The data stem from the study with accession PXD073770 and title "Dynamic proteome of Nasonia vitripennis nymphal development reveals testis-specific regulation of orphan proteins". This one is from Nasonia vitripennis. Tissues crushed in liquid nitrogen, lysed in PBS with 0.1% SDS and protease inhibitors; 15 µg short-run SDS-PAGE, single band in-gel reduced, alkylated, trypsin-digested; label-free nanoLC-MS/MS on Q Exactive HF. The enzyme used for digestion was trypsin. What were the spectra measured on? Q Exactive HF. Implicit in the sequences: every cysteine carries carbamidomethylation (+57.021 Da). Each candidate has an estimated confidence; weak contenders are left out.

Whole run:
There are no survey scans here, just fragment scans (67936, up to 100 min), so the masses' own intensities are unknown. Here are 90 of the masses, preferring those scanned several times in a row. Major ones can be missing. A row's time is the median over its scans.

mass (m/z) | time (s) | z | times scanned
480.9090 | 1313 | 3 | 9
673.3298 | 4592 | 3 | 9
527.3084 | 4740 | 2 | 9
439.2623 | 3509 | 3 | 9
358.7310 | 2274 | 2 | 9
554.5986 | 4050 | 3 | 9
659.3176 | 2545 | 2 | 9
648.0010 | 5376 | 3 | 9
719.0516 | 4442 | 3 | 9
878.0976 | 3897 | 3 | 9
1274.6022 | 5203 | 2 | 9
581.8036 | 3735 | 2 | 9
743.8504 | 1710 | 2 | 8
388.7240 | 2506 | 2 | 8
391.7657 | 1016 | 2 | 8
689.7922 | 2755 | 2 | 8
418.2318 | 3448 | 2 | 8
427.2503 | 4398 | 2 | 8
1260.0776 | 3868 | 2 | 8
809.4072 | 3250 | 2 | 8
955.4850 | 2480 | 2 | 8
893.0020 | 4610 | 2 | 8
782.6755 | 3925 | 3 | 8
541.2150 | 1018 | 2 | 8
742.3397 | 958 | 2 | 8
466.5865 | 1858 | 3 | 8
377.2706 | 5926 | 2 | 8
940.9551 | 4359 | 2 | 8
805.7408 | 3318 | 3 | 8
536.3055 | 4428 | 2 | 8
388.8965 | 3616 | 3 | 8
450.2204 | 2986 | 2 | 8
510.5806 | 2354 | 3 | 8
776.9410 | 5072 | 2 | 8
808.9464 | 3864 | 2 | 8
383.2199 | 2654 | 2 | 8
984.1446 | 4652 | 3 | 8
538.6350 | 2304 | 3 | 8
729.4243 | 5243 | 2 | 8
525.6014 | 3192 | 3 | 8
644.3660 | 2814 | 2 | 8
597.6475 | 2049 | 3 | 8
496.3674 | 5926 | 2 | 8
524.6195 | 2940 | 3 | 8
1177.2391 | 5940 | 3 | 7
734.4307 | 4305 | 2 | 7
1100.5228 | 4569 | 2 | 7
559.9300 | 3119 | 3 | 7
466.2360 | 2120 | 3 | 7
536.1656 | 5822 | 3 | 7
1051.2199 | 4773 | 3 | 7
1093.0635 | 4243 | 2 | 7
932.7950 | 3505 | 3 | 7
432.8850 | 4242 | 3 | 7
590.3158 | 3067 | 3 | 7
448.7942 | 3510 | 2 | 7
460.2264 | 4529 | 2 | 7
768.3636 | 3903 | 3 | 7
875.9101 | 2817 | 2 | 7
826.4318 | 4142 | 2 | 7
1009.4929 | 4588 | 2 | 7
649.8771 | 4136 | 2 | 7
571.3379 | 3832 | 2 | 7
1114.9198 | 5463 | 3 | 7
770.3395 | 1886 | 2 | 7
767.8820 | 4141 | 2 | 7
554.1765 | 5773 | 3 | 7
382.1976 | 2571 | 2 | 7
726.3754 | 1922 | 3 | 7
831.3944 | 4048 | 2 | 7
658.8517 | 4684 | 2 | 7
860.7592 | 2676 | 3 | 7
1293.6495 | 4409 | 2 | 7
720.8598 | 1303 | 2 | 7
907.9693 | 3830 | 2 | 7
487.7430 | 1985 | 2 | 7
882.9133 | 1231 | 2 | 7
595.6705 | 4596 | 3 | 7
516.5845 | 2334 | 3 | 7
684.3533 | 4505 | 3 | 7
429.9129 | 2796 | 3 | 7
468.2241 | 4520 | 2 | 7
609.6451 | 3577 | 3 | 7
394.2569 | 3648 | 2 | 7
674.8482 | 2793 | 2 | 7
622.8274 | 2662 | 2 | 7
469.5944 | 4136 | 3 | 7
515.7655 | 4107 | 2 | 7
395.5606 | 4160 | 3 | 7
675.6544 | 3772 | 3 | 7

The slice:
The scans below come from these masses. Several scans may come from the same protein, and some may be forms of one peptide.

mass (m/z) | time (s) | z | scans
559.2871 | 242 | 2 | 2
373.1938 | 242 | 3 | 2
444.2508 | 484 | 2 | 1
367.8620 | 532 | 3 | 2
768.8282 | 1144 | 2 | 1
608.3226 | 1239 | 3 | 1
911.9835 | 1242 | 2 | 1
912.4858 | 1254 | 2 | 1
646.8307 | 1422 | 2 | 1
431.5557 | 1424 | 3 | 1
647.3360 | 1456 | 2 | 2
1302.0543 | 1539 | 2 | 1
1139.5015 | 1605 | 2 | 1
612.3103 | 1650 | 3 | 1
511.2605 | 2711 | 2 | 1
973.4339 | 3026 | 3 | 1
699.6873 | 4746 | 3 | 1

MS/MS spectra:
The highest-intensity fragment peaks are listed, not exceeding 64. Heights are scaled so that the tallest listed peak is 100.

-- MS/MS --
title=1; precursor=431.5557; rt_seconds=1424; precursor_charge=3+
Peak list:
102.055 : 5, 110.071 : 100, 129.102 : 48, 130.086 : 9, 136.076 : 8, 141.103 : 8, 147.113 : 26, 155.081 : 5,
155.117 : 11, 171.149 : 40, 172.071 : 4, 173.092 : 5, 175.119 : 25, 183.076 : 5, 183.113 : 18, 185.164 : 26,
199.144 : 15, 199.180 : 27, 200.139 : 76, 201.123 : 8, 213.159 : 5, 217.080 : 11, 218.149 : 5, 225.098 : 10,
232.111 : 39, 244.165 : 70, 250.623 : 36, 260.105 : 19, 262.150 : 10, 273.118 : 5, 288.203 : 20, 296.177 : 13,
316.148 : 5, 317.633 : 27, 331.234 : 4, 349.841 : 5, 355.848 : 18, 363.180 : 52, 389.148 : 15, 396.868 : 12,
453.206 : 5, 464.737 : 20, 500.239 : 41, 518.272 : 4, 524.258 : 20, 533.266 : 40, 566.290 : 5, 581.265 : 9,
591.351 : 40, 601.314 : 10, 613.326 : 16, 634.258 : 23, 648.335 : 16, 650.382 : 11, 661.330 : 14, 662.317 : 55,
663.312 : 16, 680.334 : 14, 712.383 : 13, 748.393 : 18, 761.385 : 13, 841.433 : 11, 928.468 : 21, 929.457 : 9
Match: NIHSEVLHGMR
Conf.: 0.99
From: Chaoptin (A0A7M7GB86)
Assignments:
m/z 110.071: imm. H
m/z 200.139: a2
m/z 363.180: y3
m/z 500.239: y4
m/z 533.266: y9++
m/z 250.623: y4++
m/z 185.164: int. VL-CO
m/z 175.119: y1
m/z 928.468: y8
m/z 464.737: y8++
m/z 524.258: y9-H2O++
m/z 355.848: y9+++
m/z 613.326: y5
m/z 663.312: b6-NH3
m/z 680.334: b6
m/z 841.433: y7
m/z 217.080: int. SE
m/z 225.098: int. HS
m/z 581.265: b5
m/z 453.206: int. HSEV
m/z 102.055: imm. E
m/z 316.148: int. SEV
m/z 213.159: int. VL

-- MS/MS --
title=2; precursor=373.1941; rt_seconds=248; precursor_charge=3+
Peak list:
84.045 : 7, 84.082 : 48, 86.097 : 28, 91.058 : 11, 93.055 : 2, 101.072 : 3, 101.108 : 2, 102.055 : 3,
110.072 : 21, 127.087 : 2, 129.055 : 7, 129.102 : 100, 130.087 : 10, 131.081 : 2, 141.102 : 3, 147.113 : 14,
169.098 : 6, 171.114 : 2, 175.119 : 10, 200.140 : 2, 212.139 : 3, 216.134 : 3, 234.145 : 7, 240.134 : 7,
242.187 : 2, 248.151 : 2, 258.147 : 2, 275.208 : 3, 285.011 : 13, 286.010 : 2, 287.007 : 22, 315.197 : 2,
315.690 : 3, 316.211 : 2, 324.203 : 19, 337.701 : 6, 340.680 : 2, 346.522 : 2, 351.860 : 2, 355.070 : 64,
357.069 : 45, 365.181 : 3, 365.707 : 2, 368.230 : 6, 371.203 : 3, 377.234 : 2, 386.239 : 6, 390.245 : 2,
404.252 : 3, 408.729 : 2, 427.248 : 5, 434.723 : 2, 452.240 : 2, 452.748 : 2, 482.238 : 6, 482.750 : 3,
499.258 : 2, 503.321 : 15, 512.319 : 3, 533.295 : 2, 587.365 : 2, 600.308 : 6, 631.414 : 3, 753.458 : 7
Match: KM[Oxidation]EITQHSK
Conf.: 0.95
From: 60S ribosomal protein L37a (100118269, A0A7M7IUW2)
Assignments:
m/z 129.102: y1-H2O
m/z 84.082: imm. K-NH3
m/z 86.097: imm. L/I
m/z 110.072: imm. H
m/z 147.113: y1
m/z 130.087: y1-NH3
m/z 234.145: y2
m/z 84.045: imm. E-H2O
m/z 600.308: y5
m/z 482.238: y4-NH3
m/z 371.203: y3
m/z 101.072: imm. Q
m/z 216.134: y2-H2O
m/z 212.139: b2-CH4SO
m/z 102.055: imm. E
m/z 365.181: b6-H2O++
m/z 101.108: a1
m/z 499.258: y4
m/z 351.860: prec-CH4SO+++

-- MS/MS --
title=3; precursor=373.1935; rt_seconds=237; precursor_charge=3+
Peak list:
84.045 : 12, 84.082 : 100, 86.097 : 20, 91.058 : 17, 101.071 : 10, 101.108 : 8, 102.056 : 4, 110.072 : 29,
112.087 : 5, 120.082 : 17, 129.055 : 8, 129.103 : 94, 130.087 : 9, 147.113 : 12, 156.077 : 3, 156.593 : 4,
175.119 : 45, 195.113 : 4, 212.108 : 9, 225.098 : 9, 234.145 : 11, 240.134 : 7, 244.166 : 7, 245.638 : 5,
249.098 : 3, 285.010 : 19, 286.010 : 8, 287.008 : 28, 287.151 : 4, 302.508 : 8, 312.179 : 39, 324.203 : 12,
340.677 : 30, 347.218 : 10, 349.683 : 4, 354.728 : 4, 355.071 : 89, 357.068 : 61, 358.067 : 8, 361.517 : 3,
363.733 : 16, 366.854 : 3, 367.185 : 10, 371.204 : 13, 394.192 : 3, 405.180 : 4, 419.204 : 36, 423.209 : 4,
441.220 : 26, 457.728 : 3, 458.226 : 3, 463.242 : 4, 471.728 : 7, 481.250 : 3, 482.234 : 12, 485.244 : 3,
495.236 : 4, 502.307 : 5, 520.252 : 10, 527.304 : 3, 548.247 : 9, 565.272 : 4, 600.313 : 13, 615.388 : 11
The same precursor as scan 2 and at about the same time. Shared peaks include that scan's y1, y2, y3 and y5.
Match: KM[Oxidation]EITQHSK
Conf.: 0.99
From: 60S ribosomal protein L37a (100118269, A0A7M7IUW2)
Assignments:
m/z 84.082: imm. K-NH3
m/z 129.103: y1-H2O
m/z 110.072: imm. H
m/z 86.097: imm. L/I
m/z 371.204: y3
m/z 600.313: y5
m/z 84.045: imm. E-H2O
m/z 482.234: y4-NH3
m/z 147.113: y1
m/z 234.145: y2
m/z 101.071: imm. Q
m/z 130.087: y1-NH3
m/z 101.108: a1
m/z 463.242: y8-CH4SO++
m/z 405.180: b3
m/z 102.056: imm. E
m/z 495.236: y8++
m/z 481.250: y4-H2O

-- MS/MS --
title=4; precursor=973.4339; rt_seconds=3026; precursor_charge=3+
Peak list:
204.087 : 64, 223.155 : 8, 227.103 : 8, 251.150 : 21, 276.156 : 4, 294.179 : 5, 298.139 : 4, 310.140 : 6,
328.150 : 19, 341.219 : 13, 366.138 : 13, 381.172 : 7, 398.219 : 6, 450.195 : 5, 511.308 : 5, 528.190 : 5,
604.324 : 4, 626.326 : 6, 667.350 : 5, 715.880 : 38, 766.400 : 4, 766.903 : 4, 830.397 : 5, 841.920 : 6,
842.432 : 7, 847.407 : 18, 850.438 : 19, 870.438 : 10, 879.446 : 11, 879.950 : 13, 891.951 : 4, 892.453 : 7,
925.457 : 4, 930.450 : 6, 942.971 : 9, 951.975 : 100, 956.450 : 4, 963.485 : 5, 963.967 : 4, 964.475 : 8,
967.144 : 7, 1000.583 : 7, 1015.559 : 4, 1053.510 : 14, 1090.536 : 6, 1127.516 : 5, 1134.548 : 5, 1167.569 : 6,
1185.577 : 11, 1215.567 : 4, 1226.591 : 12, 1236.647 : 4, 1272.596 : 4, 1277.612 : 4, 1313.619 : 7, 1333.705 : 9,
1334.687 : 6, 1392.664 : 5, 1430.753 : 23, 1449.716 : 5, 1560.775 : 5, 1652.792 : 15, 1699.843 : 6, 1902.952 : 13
Match: HLFIDVQN[Glycan:HexNAc2Hex5]ETNLEK with an M+2 precursor
Conf.: 0.90
From: Chaoptin (A0A7M7GB86)
Assignments:
m/z 951.975: Y1++
m/z 204.087: HexNAc oxonium
m/z 251.150: b2
m/z 850.438: Y0++
m/z 847.407: y7
m/z 1053.510: Y2++
m/z 366.138: HexHexNAc oxonium
m/z 1902.952: Y1
m/z 223.155: a2
m/z 398.219: b3
m/z 626.326: b5
m/z 1699.843: Y0
m/z 1134.548: Y3++
m/z 511.308: b4
m/z 1449.716: y12
m/z 830.397: y7-NH3
m/z 528.190: Hex2HexNAc oxonium
m/z 1215.567: Y4++
m/z 276.156: y2
m/z 604.324: y5

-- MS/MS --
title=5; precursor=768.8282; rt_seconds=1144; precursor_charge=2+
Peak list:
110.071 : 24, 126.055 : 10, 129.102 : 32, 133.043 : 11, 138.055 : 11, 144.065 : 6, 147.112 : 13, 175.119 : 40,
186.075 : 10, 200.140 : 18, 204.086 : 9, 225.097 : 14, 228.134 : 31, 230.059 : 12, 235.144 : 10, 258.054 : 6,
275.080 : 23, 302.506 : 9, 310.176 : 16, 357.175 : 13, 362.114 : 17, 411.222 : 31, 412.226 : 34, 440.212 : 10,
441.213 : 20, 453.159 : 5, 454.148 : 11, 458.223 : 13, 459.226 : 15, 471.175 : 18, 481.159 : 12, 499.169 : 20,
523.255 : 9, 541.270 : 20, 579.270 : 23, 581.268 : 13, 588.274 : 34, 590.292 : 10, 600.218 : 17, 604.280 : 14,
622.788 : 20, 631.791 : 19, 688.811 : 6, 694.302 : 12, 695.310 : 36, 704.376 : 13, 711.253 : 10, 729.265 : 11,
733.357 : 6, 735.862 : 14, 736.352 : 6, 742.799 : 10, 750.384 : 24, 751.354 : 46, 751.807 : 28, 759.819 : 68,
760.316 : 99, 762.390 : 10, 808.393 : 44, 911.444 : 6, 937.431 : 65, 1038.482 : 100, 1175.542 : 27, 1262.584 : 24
Match: CNSHTELNNYER
Conf.: 0.99
From: Chaoptin (A0A7M7GB86)
Assignments:
m/z 1038.482: y8
m/z 760.316: prec-NH3++
m/z 759.819: prec-H2O++
m/z 937.431: y7
m/z 808.393: y6
m/z 175.119: y1
m/z 695.310: y5
m/z 588.274: y9++
m/z 228.134: int. LN
m/z 1175.542: y9
m/z 1262.584: y10
m/z 110.071: imm. H
m/z 579.270: y9-H2O++
m/z 275.080: b2
m/z 499.169: b4
m/z 622.788: y10-H2O++
m/z 631.791: y10++
m/z 471.175: a4
m/z 200.140: int. LN-CO
m/z 362.114: b3
m/z 600.218: b5
m/z 225.097: int. SH
m/z 458.223: int. TELN
m/z 581.268: y4
m/z 357.175: int. ELN
m/z 481.159: b4-H2O
m/z 729.265: b6
m/z 133.043: a1
m/z 711.253: b6-H2O
m/z 688.811: y11++
m/z 258.054: b2-NH3

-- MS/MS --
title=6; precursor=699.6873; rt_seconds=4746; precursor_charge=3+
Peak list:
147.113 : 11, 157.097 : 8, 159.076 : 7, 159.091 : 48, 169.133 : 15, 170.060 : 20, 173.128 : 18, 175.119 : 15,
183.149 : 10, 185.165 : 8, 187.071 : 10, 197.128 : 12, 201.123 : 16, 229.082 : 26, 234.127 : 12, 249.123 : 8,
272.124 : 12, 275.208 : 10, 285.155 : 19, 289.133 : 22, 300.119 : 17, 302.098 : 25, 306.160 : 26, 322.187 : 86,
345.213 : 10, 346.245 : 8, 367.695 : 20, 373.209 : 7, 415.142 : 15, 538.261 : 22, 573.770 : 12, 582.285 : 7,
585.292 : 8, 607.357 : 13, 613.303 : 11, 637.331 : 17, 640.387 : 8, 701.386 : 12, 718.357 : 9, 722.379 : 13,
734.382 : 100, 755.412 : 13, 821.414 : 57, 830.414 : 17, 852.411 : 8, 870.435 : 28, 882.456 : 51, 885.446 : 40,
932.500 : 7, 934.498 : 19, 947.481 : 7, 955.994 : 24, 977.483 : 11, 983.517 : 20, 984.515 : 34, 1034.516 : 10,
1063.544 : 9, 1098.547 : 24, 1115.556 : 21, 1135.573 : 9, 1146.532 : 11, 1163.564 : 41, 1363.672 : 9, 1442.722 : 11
Match: WFGGRPVYAELSPVTDFR
Conf.: 0.99
From: Splicing factor U2af 38 kDa subunit (100113925, A0A7M7G7I2)
Assignments:
m/z 734.382: y6
m/z 322.187: y2
m/z 821.414: y7
m/z 882.456: y16++
m/z 159.091: imm. W
m/z 1163.564: b10
m/z 306.160: a2
m/z 955.994: y17++
m/z 538.261: y4
m/z 367.695: y6++
m/z 934.498: y8
m/z 173.128: int. LS-CO
m/z 637.331: y5
m/z 201.123: int. LS
m/z 169.133: int. PV-CO
m/z 175.119: y1
m/z 573.770: b10-NH3++
m/z 197.128: int. PV
m/z 1442.722: b13-H2O
m/z 1146.532: b10-NH3
m/z 1034.516: b9
m/z 1135.573: a10
m/z 1363.672: b12
m/z 1063.544: y9
m/z 582.285: b10++
m/z 947.481: y17-NH3++

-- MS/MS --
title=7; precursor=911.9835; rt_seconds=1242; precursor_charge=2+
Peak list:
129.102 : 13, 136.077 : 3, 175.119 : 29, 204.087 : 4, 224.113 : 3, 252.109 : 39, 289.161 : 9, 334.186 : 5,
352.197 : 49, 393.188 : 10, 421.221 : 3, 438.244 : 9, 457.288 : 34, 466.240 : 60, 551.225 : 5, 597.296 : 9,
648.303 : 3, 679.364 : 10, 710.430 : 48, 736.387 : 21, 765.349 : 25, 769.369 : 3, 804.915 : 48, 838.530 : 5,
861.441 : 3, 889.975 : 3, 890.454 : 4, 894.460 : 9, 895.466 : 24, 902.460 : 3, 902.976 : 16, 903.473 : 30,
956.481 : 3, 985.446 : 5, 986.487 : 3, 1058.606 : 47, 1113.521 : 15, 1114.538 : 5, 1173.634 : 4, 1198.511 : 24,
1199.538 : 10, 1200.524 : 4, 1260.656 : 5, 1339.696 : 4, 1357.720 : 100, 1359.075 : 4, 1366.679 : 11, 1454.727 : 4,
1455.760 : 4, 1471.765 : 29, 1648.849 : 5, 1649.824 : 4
Match: TLHNPSDGYKPGVPGKR
Conf.: 0.99
From: Chaoptin (A0A7M7GB86)
Assignments:
m/z 1357.720: y13
m/z 466.240: b4
m/z 352.197: b3
m/z 710.430: y7
m/z 804.915: y15++
m/z 1058.606: y10
m/z 252.109: int. HN
m/z 457.288: y4
m/z 903.473: prec-NH3++
m/z 1471.765: y14
m/z 175.119: y1
m/z 765.349: b7
m/z 736.387: y14++
m/z 902.976: prec-H2O++
m/z 1113.521: b10
m/z 1366.679: b13
m/z 679.364: y13++
m/z 438.244: a4
m/z 985.446: b9
m/z 1648.849: b16
m/z 334.186: b3-H2O
m/z 1260.656: y12
m/z 838.530: y8
m/z 1339.696: y13-H2O
m/z 1173.634: y11
m/z 1454.727: y14-NH3
m/z 648.303: int. PSDGYK
m/z 136.077: imm. Y
m/z 224.113: int. HN-CO

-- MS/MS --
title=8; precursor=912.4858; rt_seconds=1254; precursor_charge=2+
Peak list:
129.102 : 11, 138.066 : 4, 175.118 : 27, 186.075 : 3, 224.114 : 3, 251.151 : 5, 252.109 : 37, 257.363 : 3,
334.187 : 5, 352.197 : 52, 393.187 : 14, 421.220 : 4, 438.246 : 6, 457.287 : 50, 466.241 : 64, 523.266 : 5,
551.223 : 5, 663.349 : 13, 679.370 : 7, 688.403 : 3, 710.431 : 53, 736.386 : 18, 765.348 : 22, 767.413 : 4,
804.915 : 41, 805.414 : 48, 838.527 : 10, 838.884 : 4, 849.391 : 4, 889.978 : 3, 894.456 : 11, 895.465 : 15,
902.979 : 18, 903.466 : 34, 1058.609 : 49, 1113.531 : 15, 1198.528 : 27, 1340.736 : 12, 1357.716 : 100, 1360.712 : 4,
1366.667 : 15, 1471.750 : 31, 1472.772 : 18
Match: TLHNPSDGYKPGVPGKR with an M+1 precursor
Conf.: 0.99
From: Chaoptin (A0A7M7GB86)
Assignments:
m/z 1357.716: y13
m/z 466.241: b4
m/z 710.431: y7
m/z 352.197: b3
m/z 457.287: y4
m/z 1058.609: y10
m/z 805.414: y15++ M+1
m/z 804.915: y15++
m/z 252.109: int. HN
m/z 903.466: prec-NH3++
m/z 1471.750: y14
m/z 175.118: y1
m/z 765.348: b7
m/z 902.979: prec-H2O++
m/z 736.386: y14++
m/z 1113.531: b10
m/z 1366.667: b13
m/z 838.527: y8
m/z 679.370: y13++
m/z 438.246: a4
m/z 334.187: b3-H2O
m/z 251.151: int. LH
m/z 224.114: int. HN-CO

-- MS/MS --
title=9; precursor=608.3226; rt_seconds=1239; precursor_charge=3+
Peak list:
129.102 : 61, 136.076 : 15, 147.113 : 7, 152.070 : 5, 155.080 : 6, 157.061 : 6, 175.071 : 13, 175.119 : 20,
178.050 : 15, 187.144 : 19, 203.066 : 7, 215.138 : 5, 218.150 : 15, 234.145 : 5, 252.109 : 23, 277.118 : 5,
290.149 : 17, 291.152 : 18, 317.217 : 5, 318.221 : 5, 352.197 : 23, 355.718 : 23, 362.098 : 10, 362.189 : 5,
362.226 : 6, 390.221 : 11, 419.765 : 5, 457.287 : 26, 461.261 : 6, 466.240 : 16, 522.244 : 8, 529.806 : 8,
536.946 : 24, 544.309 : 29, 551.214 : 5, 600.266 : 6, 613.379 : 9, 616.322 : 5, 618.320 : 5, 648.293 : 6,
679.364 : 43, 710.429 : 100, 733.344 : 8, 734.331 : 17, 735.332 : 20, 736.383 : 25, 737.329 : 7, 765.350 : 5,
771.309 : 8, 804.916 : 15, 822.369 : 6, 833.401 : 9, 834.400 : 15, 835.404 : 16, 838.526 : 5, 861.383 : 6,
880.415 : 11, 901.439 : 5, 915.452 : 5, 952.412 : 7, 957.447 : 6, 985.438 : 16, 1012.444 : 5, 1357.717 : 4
The same neutral mass as scan 7, in a different charge state and at about the same time. The peaks in common include that scan's y1, y4, y7, y8, y13, y13++, y14++ and y15++.
Match: TLHNPSDGYKPGVPGKR
Conf.: 0.99
From: Chaoptin (A0A7M7GB86)
Assignments:
m/z 710.429: y7
m/z 679.364: y13++
m/z 457.287: y4
m/z 736.383: y14++
m/z 536.946: y15+++
m/z 352.197: b3
m/z 252.109: int. HN
m/z 355.718: y7++
m/z 175.119: y1
m/z 187.144: a2
m/z 985.438: b9
m/z 466.240: b4
m/z 136.076: imm. Y
m/z 804.916: y15++
m/z 175.071: int. SD-CO
m/z 613.379: y6
m/z 529.806: y10++
m/z 203.066: int. SD
m/z 648.293: int. PSDGYK
m/z 822.369: b8
m/z 155.080: int. PG
m/z 957.447: a9
m/z 419.765: y8++
m/z 765.350: b7
m/z 215.138: b2
m/z 838.526: y8
m/z 1357.717: y13

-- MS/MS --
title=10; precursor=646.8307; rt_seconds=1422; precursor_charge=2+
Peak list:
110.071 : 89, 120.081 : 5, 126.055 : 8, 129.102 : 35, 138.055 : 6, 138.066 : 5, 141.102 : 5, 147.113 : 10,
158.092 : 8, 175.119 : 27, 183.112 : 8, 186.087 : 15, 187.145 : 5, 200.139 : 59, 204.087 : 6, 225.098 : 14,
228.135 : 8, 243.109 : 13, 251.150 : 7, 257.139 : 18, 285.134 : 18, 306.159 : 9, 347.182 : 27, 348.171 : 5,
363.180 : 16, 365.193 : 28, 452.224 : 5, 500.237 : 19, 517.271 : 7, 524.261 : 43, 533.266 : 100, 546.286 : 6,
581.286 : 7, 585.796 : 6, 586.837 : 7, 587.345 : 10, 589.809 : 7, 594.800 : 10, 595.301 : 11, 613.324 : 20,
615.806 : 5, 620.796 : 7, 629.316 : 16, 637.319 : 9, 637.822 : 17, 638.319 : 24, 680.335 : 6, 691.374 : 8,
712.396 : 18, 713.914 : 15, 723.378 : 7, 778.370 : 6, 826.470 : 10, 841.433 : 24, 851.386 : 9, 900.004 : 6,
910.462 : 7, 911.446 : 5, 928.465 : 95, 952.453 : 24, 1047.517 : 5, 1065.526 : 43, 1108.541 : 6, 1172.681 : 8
The same neutral mass as scan 1, at another charge and at about the same time. Shared peaks include that scan's b6, y1, y3, y4, y5, y7, y8 and y9++.
Match: NIHSEVLHGMR
Conf.: 0.99
From: Chaoptin (A0A7M7GB86)
Assignments:
m/z 533.266: y9++
m/z 928.465: y8
m/z 110.071: imm. H
m/z 200.139: a2
m/z 524.261: y9-H2O++
m/z 1065.526: y9
m/z 365.193: b3
m/z 347.182: b3-H2O
m/z 175.119: y1
m/z 638.319: prec-NH3++
m/z 841.433: y7
m/z 613.324: y5
m/z 500.237: y4
m/z 712.396: y6
m/z 637.822: prec-H2O++
m/z 363.180: y3
m/z 225.098: int. HS
m/z 306.159: y2
m/z 158.092: y1-NH3
m/z 228.135: b2
m/z 589.809: y10++
m/z 251.150: int. IH
m/z 910.462: y8-H2O
m/z 680.335: b6
m/z 452.224: b4
m/z 1047.517: y9-H2O
m/z 911.446: y8-NH3

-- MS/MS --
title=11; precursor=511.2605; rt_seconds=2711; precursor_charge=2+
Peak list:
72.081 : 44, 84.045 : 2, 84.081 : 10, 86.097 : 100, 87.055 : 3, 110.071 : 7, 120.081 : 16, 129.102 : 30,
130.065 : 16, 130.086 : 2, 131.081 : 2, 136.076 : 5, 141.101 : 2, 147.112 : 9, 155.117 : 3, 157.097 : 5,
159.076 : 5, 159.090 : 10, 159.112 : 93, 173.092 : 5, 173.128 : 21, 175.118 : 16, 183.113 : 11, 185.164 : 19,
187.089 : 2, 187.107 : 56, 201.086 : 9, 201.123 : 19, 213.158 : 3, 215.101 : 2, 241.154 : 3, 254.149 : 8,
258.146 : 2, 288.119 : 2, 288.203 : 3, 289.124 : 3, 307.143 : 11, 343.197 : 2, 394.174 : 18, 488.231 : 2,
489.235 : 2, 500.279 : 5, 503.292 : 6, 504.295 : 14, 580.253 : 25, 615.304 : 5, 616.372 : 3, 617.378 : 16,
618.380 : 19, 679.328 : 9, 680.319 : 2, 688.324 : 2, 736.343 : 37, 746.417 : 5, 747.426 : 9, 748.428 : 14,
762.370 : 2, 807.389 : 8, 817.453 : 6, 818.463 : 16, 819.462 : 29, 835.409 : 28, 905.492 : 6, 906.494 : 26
Match: SVVGVWSCK
Conf.: 0.99
From: 60S ribosomal protein L37a (100118269, A0A7M7IUW2)
Assignments:
m/z 159.112: a2
m/z 187.107: b2
m/z 72.081: imm. V
m/z 736.343: y6
m/z 129.102: y1-H2O
m/z 835.409: y7
m/z 580.253: y4
m/z 394.174: y3
m/z 307.143: y2
m/z 84.081: imm. K-NH3
m/z 159.090: imm. W
m/z 147.112: y1
m/z 679.328: y5
m/z 130.086: y1-NH3
m/z 343.197: b4

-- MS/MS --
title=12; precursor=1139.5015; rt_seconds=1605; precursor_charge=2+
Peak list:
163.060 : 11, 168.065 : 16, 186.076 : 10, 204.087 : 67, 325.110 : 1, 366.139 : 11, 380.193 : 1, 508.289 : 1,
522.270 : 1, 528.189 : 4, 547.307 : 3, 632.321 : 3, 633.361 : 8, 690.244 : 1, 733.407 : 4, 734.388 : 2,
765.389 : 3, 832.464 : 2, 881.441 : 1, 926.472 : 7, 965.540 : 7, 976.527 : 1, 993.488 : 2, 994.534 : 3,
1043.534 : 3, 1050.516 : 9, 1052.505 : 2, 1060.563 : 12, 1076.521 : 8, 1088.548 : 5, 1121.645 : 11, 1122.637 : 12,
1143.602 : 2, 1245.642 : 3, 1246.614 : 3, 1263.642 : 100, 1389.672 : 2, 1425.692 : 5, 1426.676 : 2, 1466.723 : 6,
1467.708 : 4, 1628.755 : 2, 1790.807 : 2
Match: NN[Glycan:HexNAc2Hex5]VSVAESLK with an M+1 precursor
Conf.: 0.90
From: Chaoptin (A0A7M7GB86)
Assignments:
m/z 1263.642: Y1
m/z 204.087: HexNAc oxonium
m/z 168.065: HexNAc-2H2O oxonium
m/z 1060.563: Y0
m/z 366.139: HexHexNAc oxonium
m/z 186.076: HexNAc-H2O oxonium
m/z 1466.723: Y2
m/z 733.407: y7
m/z 528.189: Hex2HexNAc oxonium
m/z 547.307: y5
m/z 632.321: Y1++
m/z 832.464: y8
m/z 1628.755: Y3
m/z 1790.807: Y4

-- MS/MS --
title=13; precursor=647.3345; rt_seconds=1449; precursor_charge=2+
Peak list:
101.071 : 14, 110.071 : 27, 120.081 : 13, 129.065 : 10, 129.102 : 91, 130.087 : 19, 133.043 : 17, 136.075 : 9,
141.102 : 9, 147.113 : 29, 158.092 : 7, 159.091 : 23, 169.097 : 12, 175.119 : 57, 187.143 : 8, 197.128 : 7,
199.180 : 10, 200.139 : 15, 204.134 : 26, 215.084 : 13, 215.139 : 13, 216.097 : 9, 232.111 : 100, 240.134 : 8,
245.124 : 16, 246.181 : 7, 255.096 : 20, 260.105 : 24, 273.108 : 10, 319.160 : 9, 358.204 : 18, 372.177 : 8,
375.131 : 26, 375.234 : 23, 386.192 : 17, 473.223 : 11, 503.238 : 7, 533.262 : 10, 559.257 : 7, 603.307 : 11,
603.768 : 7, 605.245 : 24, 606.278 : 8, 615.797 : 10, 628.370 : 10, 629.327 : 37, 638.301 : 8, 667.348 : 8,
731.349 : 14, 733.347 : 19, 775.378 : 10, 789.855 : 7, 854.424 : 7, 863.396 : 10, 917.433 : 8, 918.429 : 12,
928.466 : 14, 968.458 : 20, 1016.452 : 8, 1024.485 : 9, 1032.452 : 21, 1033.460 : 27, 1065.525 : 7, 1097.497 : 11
Match: NIHSEVLHGMR with an M+1 precursor
Conf.: 0.45
Competing matches: none of these - 0.55
From: Chaoptin (A0A7M7GB86), if the peptide is right
Assignments:
m/z 175.119: y1
m/z 110.071: imm. H
m/z 200.139: a2
m/z 928.466: y8
m/z 533.262: y9++
m/z 158.092: y1-NH3
m/z 1065.525: y9

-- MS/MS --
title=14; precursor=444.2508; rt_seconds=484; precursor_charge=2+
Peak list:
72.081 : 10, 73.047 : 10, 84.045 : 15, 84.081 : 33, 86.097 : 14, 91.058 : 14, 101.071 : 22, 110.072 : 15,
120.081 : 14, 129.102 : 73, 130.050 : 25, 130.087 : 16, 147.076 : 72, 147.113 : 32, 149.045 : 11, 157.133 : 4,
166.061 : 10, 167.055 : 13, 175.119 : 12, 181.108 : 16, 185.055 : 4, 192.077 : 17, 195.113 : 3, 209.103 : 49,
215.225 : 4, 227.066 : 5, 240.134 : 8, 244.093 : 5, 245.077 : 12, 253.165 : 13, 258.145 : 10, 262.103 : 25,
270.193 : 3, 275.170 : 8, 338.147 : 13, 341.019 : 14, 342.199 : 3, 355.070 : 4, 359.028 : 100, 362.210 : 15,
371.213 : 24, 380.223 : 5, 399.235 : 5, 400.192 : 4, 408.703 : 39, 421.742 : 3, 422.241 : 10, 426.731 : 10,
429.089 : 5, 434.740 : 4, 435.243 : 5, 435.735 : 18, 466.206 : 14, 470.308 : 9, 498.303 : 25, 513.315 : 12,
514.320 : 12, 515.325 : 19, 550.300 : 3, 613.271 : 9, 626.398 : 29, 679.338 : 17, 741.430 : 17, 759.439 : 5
Match: LREVKDQ
Conf.: 0.99
From: 60S ribosomal protein L37a (100118269, A0A7M7IUW2)
Assignments:
m/z 147.076: y1
m/z 84.081: imm. K-NH3
m/z 626.398: b5
m/z 262.103: y2
m/z 130.050: y1-NH3
m/z 498.303: b4
m/z 371.213: b6++
m/z 101.071: imm. Q
m/z 435.735: prec-NH3++
m/z 741.430: b6
m/z 362.210: b6-H2O++
m/z 84.045: imm. E-H2O
m/z 86.097: imm. L/I
m/z 253.165: b2-NH3
m/z 245.077: y2-NH3
m/z 513.315: int. REVK
m/z 72.081: imm. V
m/z 470.308: a4
m/z 399.235: b3
m/z 244.093: y2-H2O
m/z 435.243: prec-H2O++
m/z 270.193: b2

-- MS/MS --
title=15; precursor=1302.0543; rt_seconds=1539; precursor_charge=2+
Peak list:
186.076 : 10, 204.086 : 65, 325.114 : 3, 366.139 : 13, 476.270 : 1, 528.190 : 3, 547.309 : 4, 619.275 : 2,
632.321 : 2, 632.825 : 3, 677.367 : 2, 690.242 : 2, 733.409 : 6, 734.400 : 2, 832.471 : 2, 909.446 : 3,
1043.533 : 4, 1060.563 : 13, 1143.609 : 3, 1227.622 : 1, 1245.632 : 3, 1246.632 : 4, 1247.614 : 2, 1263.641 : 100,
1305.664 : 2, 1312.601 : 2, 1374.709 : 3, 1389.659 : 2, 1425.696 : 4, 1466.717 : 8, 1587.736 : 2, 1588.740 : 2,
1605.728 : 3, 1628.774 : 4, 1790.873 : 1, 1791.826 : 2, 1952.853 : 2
Match: NN[Glycan:HexNAc2Hex7]VSVAESLK with an M+2 precursor
Conf.: 0.90
From: Chaoptin (A0A7M7GB86)
Assignments:
m/z 1263.641: Y1
m/z 204.086: HexNAc oxonium
m/z 366.139: HexHexNAc oxonium
m/z 1060.563: Y0
m/z 186.076: HexNAc-H2O oxonium
m/z 1466.717: Y2
m/z 733.409: y7
m/z 1628.774: Y3
m/z 547.309: y5
m/z 528.190: Hex2HexNAc oxonium
m/z 632.825: Y1++ M+1
m/z 632.321: Y1++
m/z 1952.853: Y5
m/z 832.471: y8
m/z 476.270: y4

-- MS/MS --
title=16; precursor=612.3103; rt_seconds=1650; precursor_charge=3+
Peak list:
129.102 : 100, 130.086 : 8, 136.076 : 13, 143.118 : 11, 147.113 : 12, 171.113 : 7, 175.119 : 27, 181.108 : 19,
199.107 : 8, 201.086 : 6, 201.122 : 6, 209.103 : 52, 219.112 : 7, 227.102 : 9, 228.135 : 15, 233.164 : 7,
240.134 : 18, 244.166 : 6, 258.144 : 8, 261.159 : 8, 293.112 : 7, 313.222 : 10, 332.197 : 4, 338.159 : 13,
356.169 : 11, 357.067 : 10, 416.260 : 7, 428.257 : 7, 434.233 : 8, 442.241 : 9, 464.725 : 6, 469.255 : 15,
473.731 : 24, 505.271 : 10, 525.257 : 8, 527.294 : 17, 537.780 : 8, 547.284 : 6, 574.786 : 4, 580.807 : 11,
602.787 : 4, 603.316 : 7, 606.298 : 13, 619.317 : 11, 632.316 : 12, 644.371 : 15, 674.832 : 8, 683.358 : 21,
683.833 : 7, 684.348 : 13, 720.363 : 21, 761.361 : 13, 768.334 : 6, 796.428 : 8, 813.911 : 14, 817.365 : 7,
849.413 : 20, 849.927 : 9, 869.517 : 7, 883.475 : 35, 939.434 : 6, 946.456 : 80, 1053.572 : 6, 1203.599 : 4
Match: HAFLYEKPETNATTGR
Conf.: 0.99
From: NudC domain-containing protein 1 (100123029, A0A7M7G703)
Assignments:
m/z 946.456: y9
m/z 209.103: b2
m/z 175.119: y1
m/z 473.731: y9++
m/z 720.363: y7
m/z 849.413: y8
m/z 181.108: a2
m/z 240.134: int. EK-H2O
m/z 469.255: b4
m/z 813.911: y14++
m/z 761.361: b6
m/z 338.159: b3-H2O
m/z 136.076: imm. Y
m/z 606.298: prec-H2O+++
m/z 632.316: b5
m/z 356.169: b3
m/z 619.317: y6
m/z 505.271: y5
m/z 227.102: int. PE
m/z 199.107: int. PE-CO
m/z 537.780: y10++
m/z 674.832: y12-H2O++
m/z 434.233: y4
m/z 258.144: int. EK
m/z 261.159: int. FL
m/z 293.112: int. YE
m/z 683.833: y12++
m/z 233.164: int. FL-CO
m/z 219.112: int. AF
m/z 464.725: y9-H2O++
m/z 332.197: int. AFL
m/z 1203.599: y11

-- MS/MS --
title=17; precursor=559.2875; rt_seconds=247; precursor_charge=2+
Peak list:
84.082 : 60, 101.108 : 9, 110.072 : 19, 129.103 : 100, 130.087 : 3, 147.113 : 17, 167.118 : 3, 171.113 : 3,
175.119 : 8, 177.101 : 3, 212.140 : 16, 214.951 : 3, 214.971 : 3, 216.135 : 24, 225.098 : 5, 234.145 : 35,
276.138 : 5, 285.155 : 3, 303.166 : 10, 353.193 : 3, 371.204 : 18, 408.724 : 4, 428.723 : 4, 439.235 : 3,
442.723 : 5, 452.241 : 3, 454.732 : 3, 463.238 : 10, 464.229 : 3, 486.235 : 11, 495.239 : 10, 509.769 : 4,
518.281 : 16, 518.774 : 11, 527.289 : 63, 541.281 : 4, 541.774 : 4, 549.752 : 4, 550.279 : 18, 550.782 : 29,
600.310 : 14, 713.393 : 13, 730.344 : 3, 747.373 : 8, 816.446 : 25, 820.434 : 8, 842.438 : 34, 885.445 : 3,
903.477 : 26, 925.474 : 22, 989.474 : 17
The same neutral mass as scan 2, in a different charge state and at about the same time. Shared peaks include scan 2's y1, y2, y3 and y5.
Match: KM[Oxidation]EITQHSK
Conf.: 0.99
From: 60S ribosomal protein L37a (100118269, A0A7M7IUW2)
Assignments:
m/z 129.103: y1-H2O
m/z 527.289: prec-CH4SO++
m/z 84.082: imm. K-NH3
m/z 234.145: y2
m/z 842.438: y7
m/z 216.135: y2-H2O
m/z 925.474: y8-CH4SO
m/z 110.072: imm. H
m/z 550.279: prec-H2O++
m/z 371.204: y3
m/z 989.474: y8
m/z 147.113: y1
m/z 212.140: b2-CH4SO
m/z 600.310: y5
m/z 713.393: y6
m/z 486.235: b8++
m/z 495.239: y8++
m/z 463.238: y8-CH4SO++
m/z 101.108: a1
m/z 820.434: b7-CH4SO
m/z 747.373: b6
m/z 276.138: b2
m/z 225.098: int. HS
m/z 442.723: b7++
m/z 353.193: y3-H2O
m/z 730.344: b6-NH3
m/z 130.087: y1-NH3

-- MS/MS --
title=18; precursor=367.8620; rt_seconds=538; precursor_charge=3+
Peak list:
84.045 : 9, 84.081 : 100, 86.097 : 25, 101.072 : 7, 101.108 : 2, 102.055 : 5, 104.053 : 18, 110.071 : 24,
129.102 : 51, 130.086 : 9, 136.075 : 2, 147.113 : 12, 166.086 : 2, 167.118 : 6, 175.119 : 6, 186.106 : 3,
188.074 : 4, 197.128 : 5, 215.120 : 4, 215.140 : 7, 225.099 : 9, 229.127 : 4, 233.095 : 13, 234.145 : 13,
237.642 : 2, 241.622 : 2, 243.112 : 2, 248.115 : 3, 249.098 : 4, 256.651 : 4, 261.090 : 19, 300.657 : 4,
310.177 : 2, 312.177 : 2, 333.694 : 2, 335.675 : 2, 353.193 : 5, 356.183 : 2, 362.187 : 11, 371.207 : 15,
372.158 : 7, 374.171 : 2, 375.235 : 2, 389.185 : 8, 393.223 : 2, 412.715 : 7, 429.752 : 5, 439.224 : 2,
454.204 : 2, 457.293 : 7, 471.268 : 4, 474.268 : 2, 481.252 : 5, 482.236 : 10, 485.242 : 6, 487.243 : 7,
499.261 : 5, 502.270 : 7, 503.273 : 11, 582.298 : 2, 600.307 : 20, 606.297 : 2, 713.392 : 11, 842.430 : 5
Relative to scan 3, this peptide measures about 15.99 Da lighter. The peaks in common include that scan's y1, y2, y3 and y5. Shifted by that mass, divided by the ion's charge: scan 3's b3 to 389.185, y8++ to 487.243.
Match: KMEITQHSK
Conf.: 0.99
From: 60S ribosomal protein L37a (100118269, A0A7M7IUW2)
Assignments:
m/z 84.081: imm. K-NH3
m/z 129.102: y1-H2O
m/z 86.097: imm. L/I
m/z 110.071: imm. H
m/z 600.307: y5
m/z 261.090: int. ME
m/z 104.053: imm. M
m/z 371.207: y3
m/z 233.095: int. ME-CO
m/z 234.145: y2
m/z 147.113: y1
m/z 713.392: y6
m/z 362.187: prec-NH3+++
m/z 482.236: y4-NH3
m/z 130.086: y1-NH3
m/z 84.045: imm. E-H2O
m/z 225.099: int. HS
m/z 389.185: b3
m/z 412.715: y7-H2O++
m/z 502.270: b4
m/z 215.140: int. IT
m/z 372.158: b3-NH3
m/z 487.243: y8++
m/z 101.072: imm. Q
m/z 485.242: b4-NH3
m/z 499.261: y4
m/z 481.252: y4-H2O
m/z 102.055: imm. E
m/z 197.128: int. IT-H2O
m/z 353.193: y3-H2O
m/z 842.430: y7
m/z 300.657: y5++
m/z 186.106: y3++
m/z 374.171: int. MEI
m/z 243.112: b2-NH3
m/z 582.298: y5-H2O
m/z 101.108: a1
m/z 241.622: y4-NH3++
m/z 454.204: int. TQHS

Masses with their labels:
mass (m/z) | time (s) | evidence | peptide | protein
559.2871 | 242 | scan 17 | KM[Oxidation]EITQHSK | 60S ribosomal protein L37a (A0A7M7IUW2)
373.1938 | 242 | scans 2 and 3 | KM[Oxidation]EITQHSK | 60S ribosomal protein L37a (A0A7M7IUW2)
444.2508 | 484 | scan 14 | LREVKDQ | 60S ribosomal protein L37a (A0A7M7IUW2)
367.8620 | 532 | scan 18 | KMEITQHSK | 60S ribosomal protein L37a (A0A7M7IUW2)
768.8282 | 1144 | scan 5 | CNSHTELNNYER | Chaoptin (A0A7M7GB86)
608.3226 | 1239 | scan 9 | TLHNPSDGYKPGVPGKR | Chaoptin (A0A7M7GB86)
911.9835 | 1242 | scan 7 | TLHNPSDGYKPGVPGKR | Chaoptin (A0A7M7GB86)
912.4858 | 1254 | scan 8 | TLHNPSDGYKPGVPGKR with an M+1 precursor | Chaoptin (A0A7M7GB86)
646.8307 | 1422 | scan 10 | NIHSEVLHGMR | Chaoptin (A0A7M7GB86)
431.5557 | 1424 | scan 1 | NIHSEVLHGMR | Chaoptin (A0A7M7GB86)
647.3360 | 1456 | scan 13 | NIHSEVLHGMR with an M+1 precursor (only a guess) | Chaoptin (A0A7M7GB86), if the peptide is right
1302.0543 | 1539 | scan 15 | NN[Glycan:HexNAc2Hex7]VSVAESLK with an M+2 precursor | Chaoptin (A0A7M7GB86)
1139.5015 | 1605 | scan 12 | NN[Glycan:HexNAc2Hex5]VSVAESLK with an M+1 precursor | Chaoptin (A0A7M7GB86)
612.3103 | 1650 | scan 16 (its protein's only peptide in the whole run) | HAFLYEKPETNATTGR | NudC domain-containing protein 1 (A0A7M7G703) (rests on one peptide)
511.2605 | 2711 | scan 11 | SVVGVWSCK | 60S ribosomal protein L37a (A0A7M7IUW2)
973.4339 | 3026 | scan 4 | HLFIDVQN[Glycan:HexNAc2Hex5]ETNLEK with an M+2 precursor | Chaoptin (A0A7M7GB86)
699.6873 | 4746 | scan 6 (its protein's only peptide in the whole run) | WFGGRPVYAELSPVTDFR | Splicing factor U2af 38 kDa subunit (A0A7M7G7I2) (rests on one peptide)

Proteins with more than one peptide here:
- Scans 1, 4, 5, 7, 8, 9, 10, 12 and 15: 5 peptides of Chaoptin (A0A7M7GB86). These scans cover residues 1079-1092, 1114-1124, 1165-1181, 1217-1228 and 1254-1263 of its 1295 residues. Scan 13 may belong here too.
- Scans 2, 3, 11, 14, 17 and 18: 3 peptides of 60S ribosomal protein L37a (100118269, A0A7M7IUW2). These scans cover residues 87-95, 109-117 and 145-151 of its 151 residues.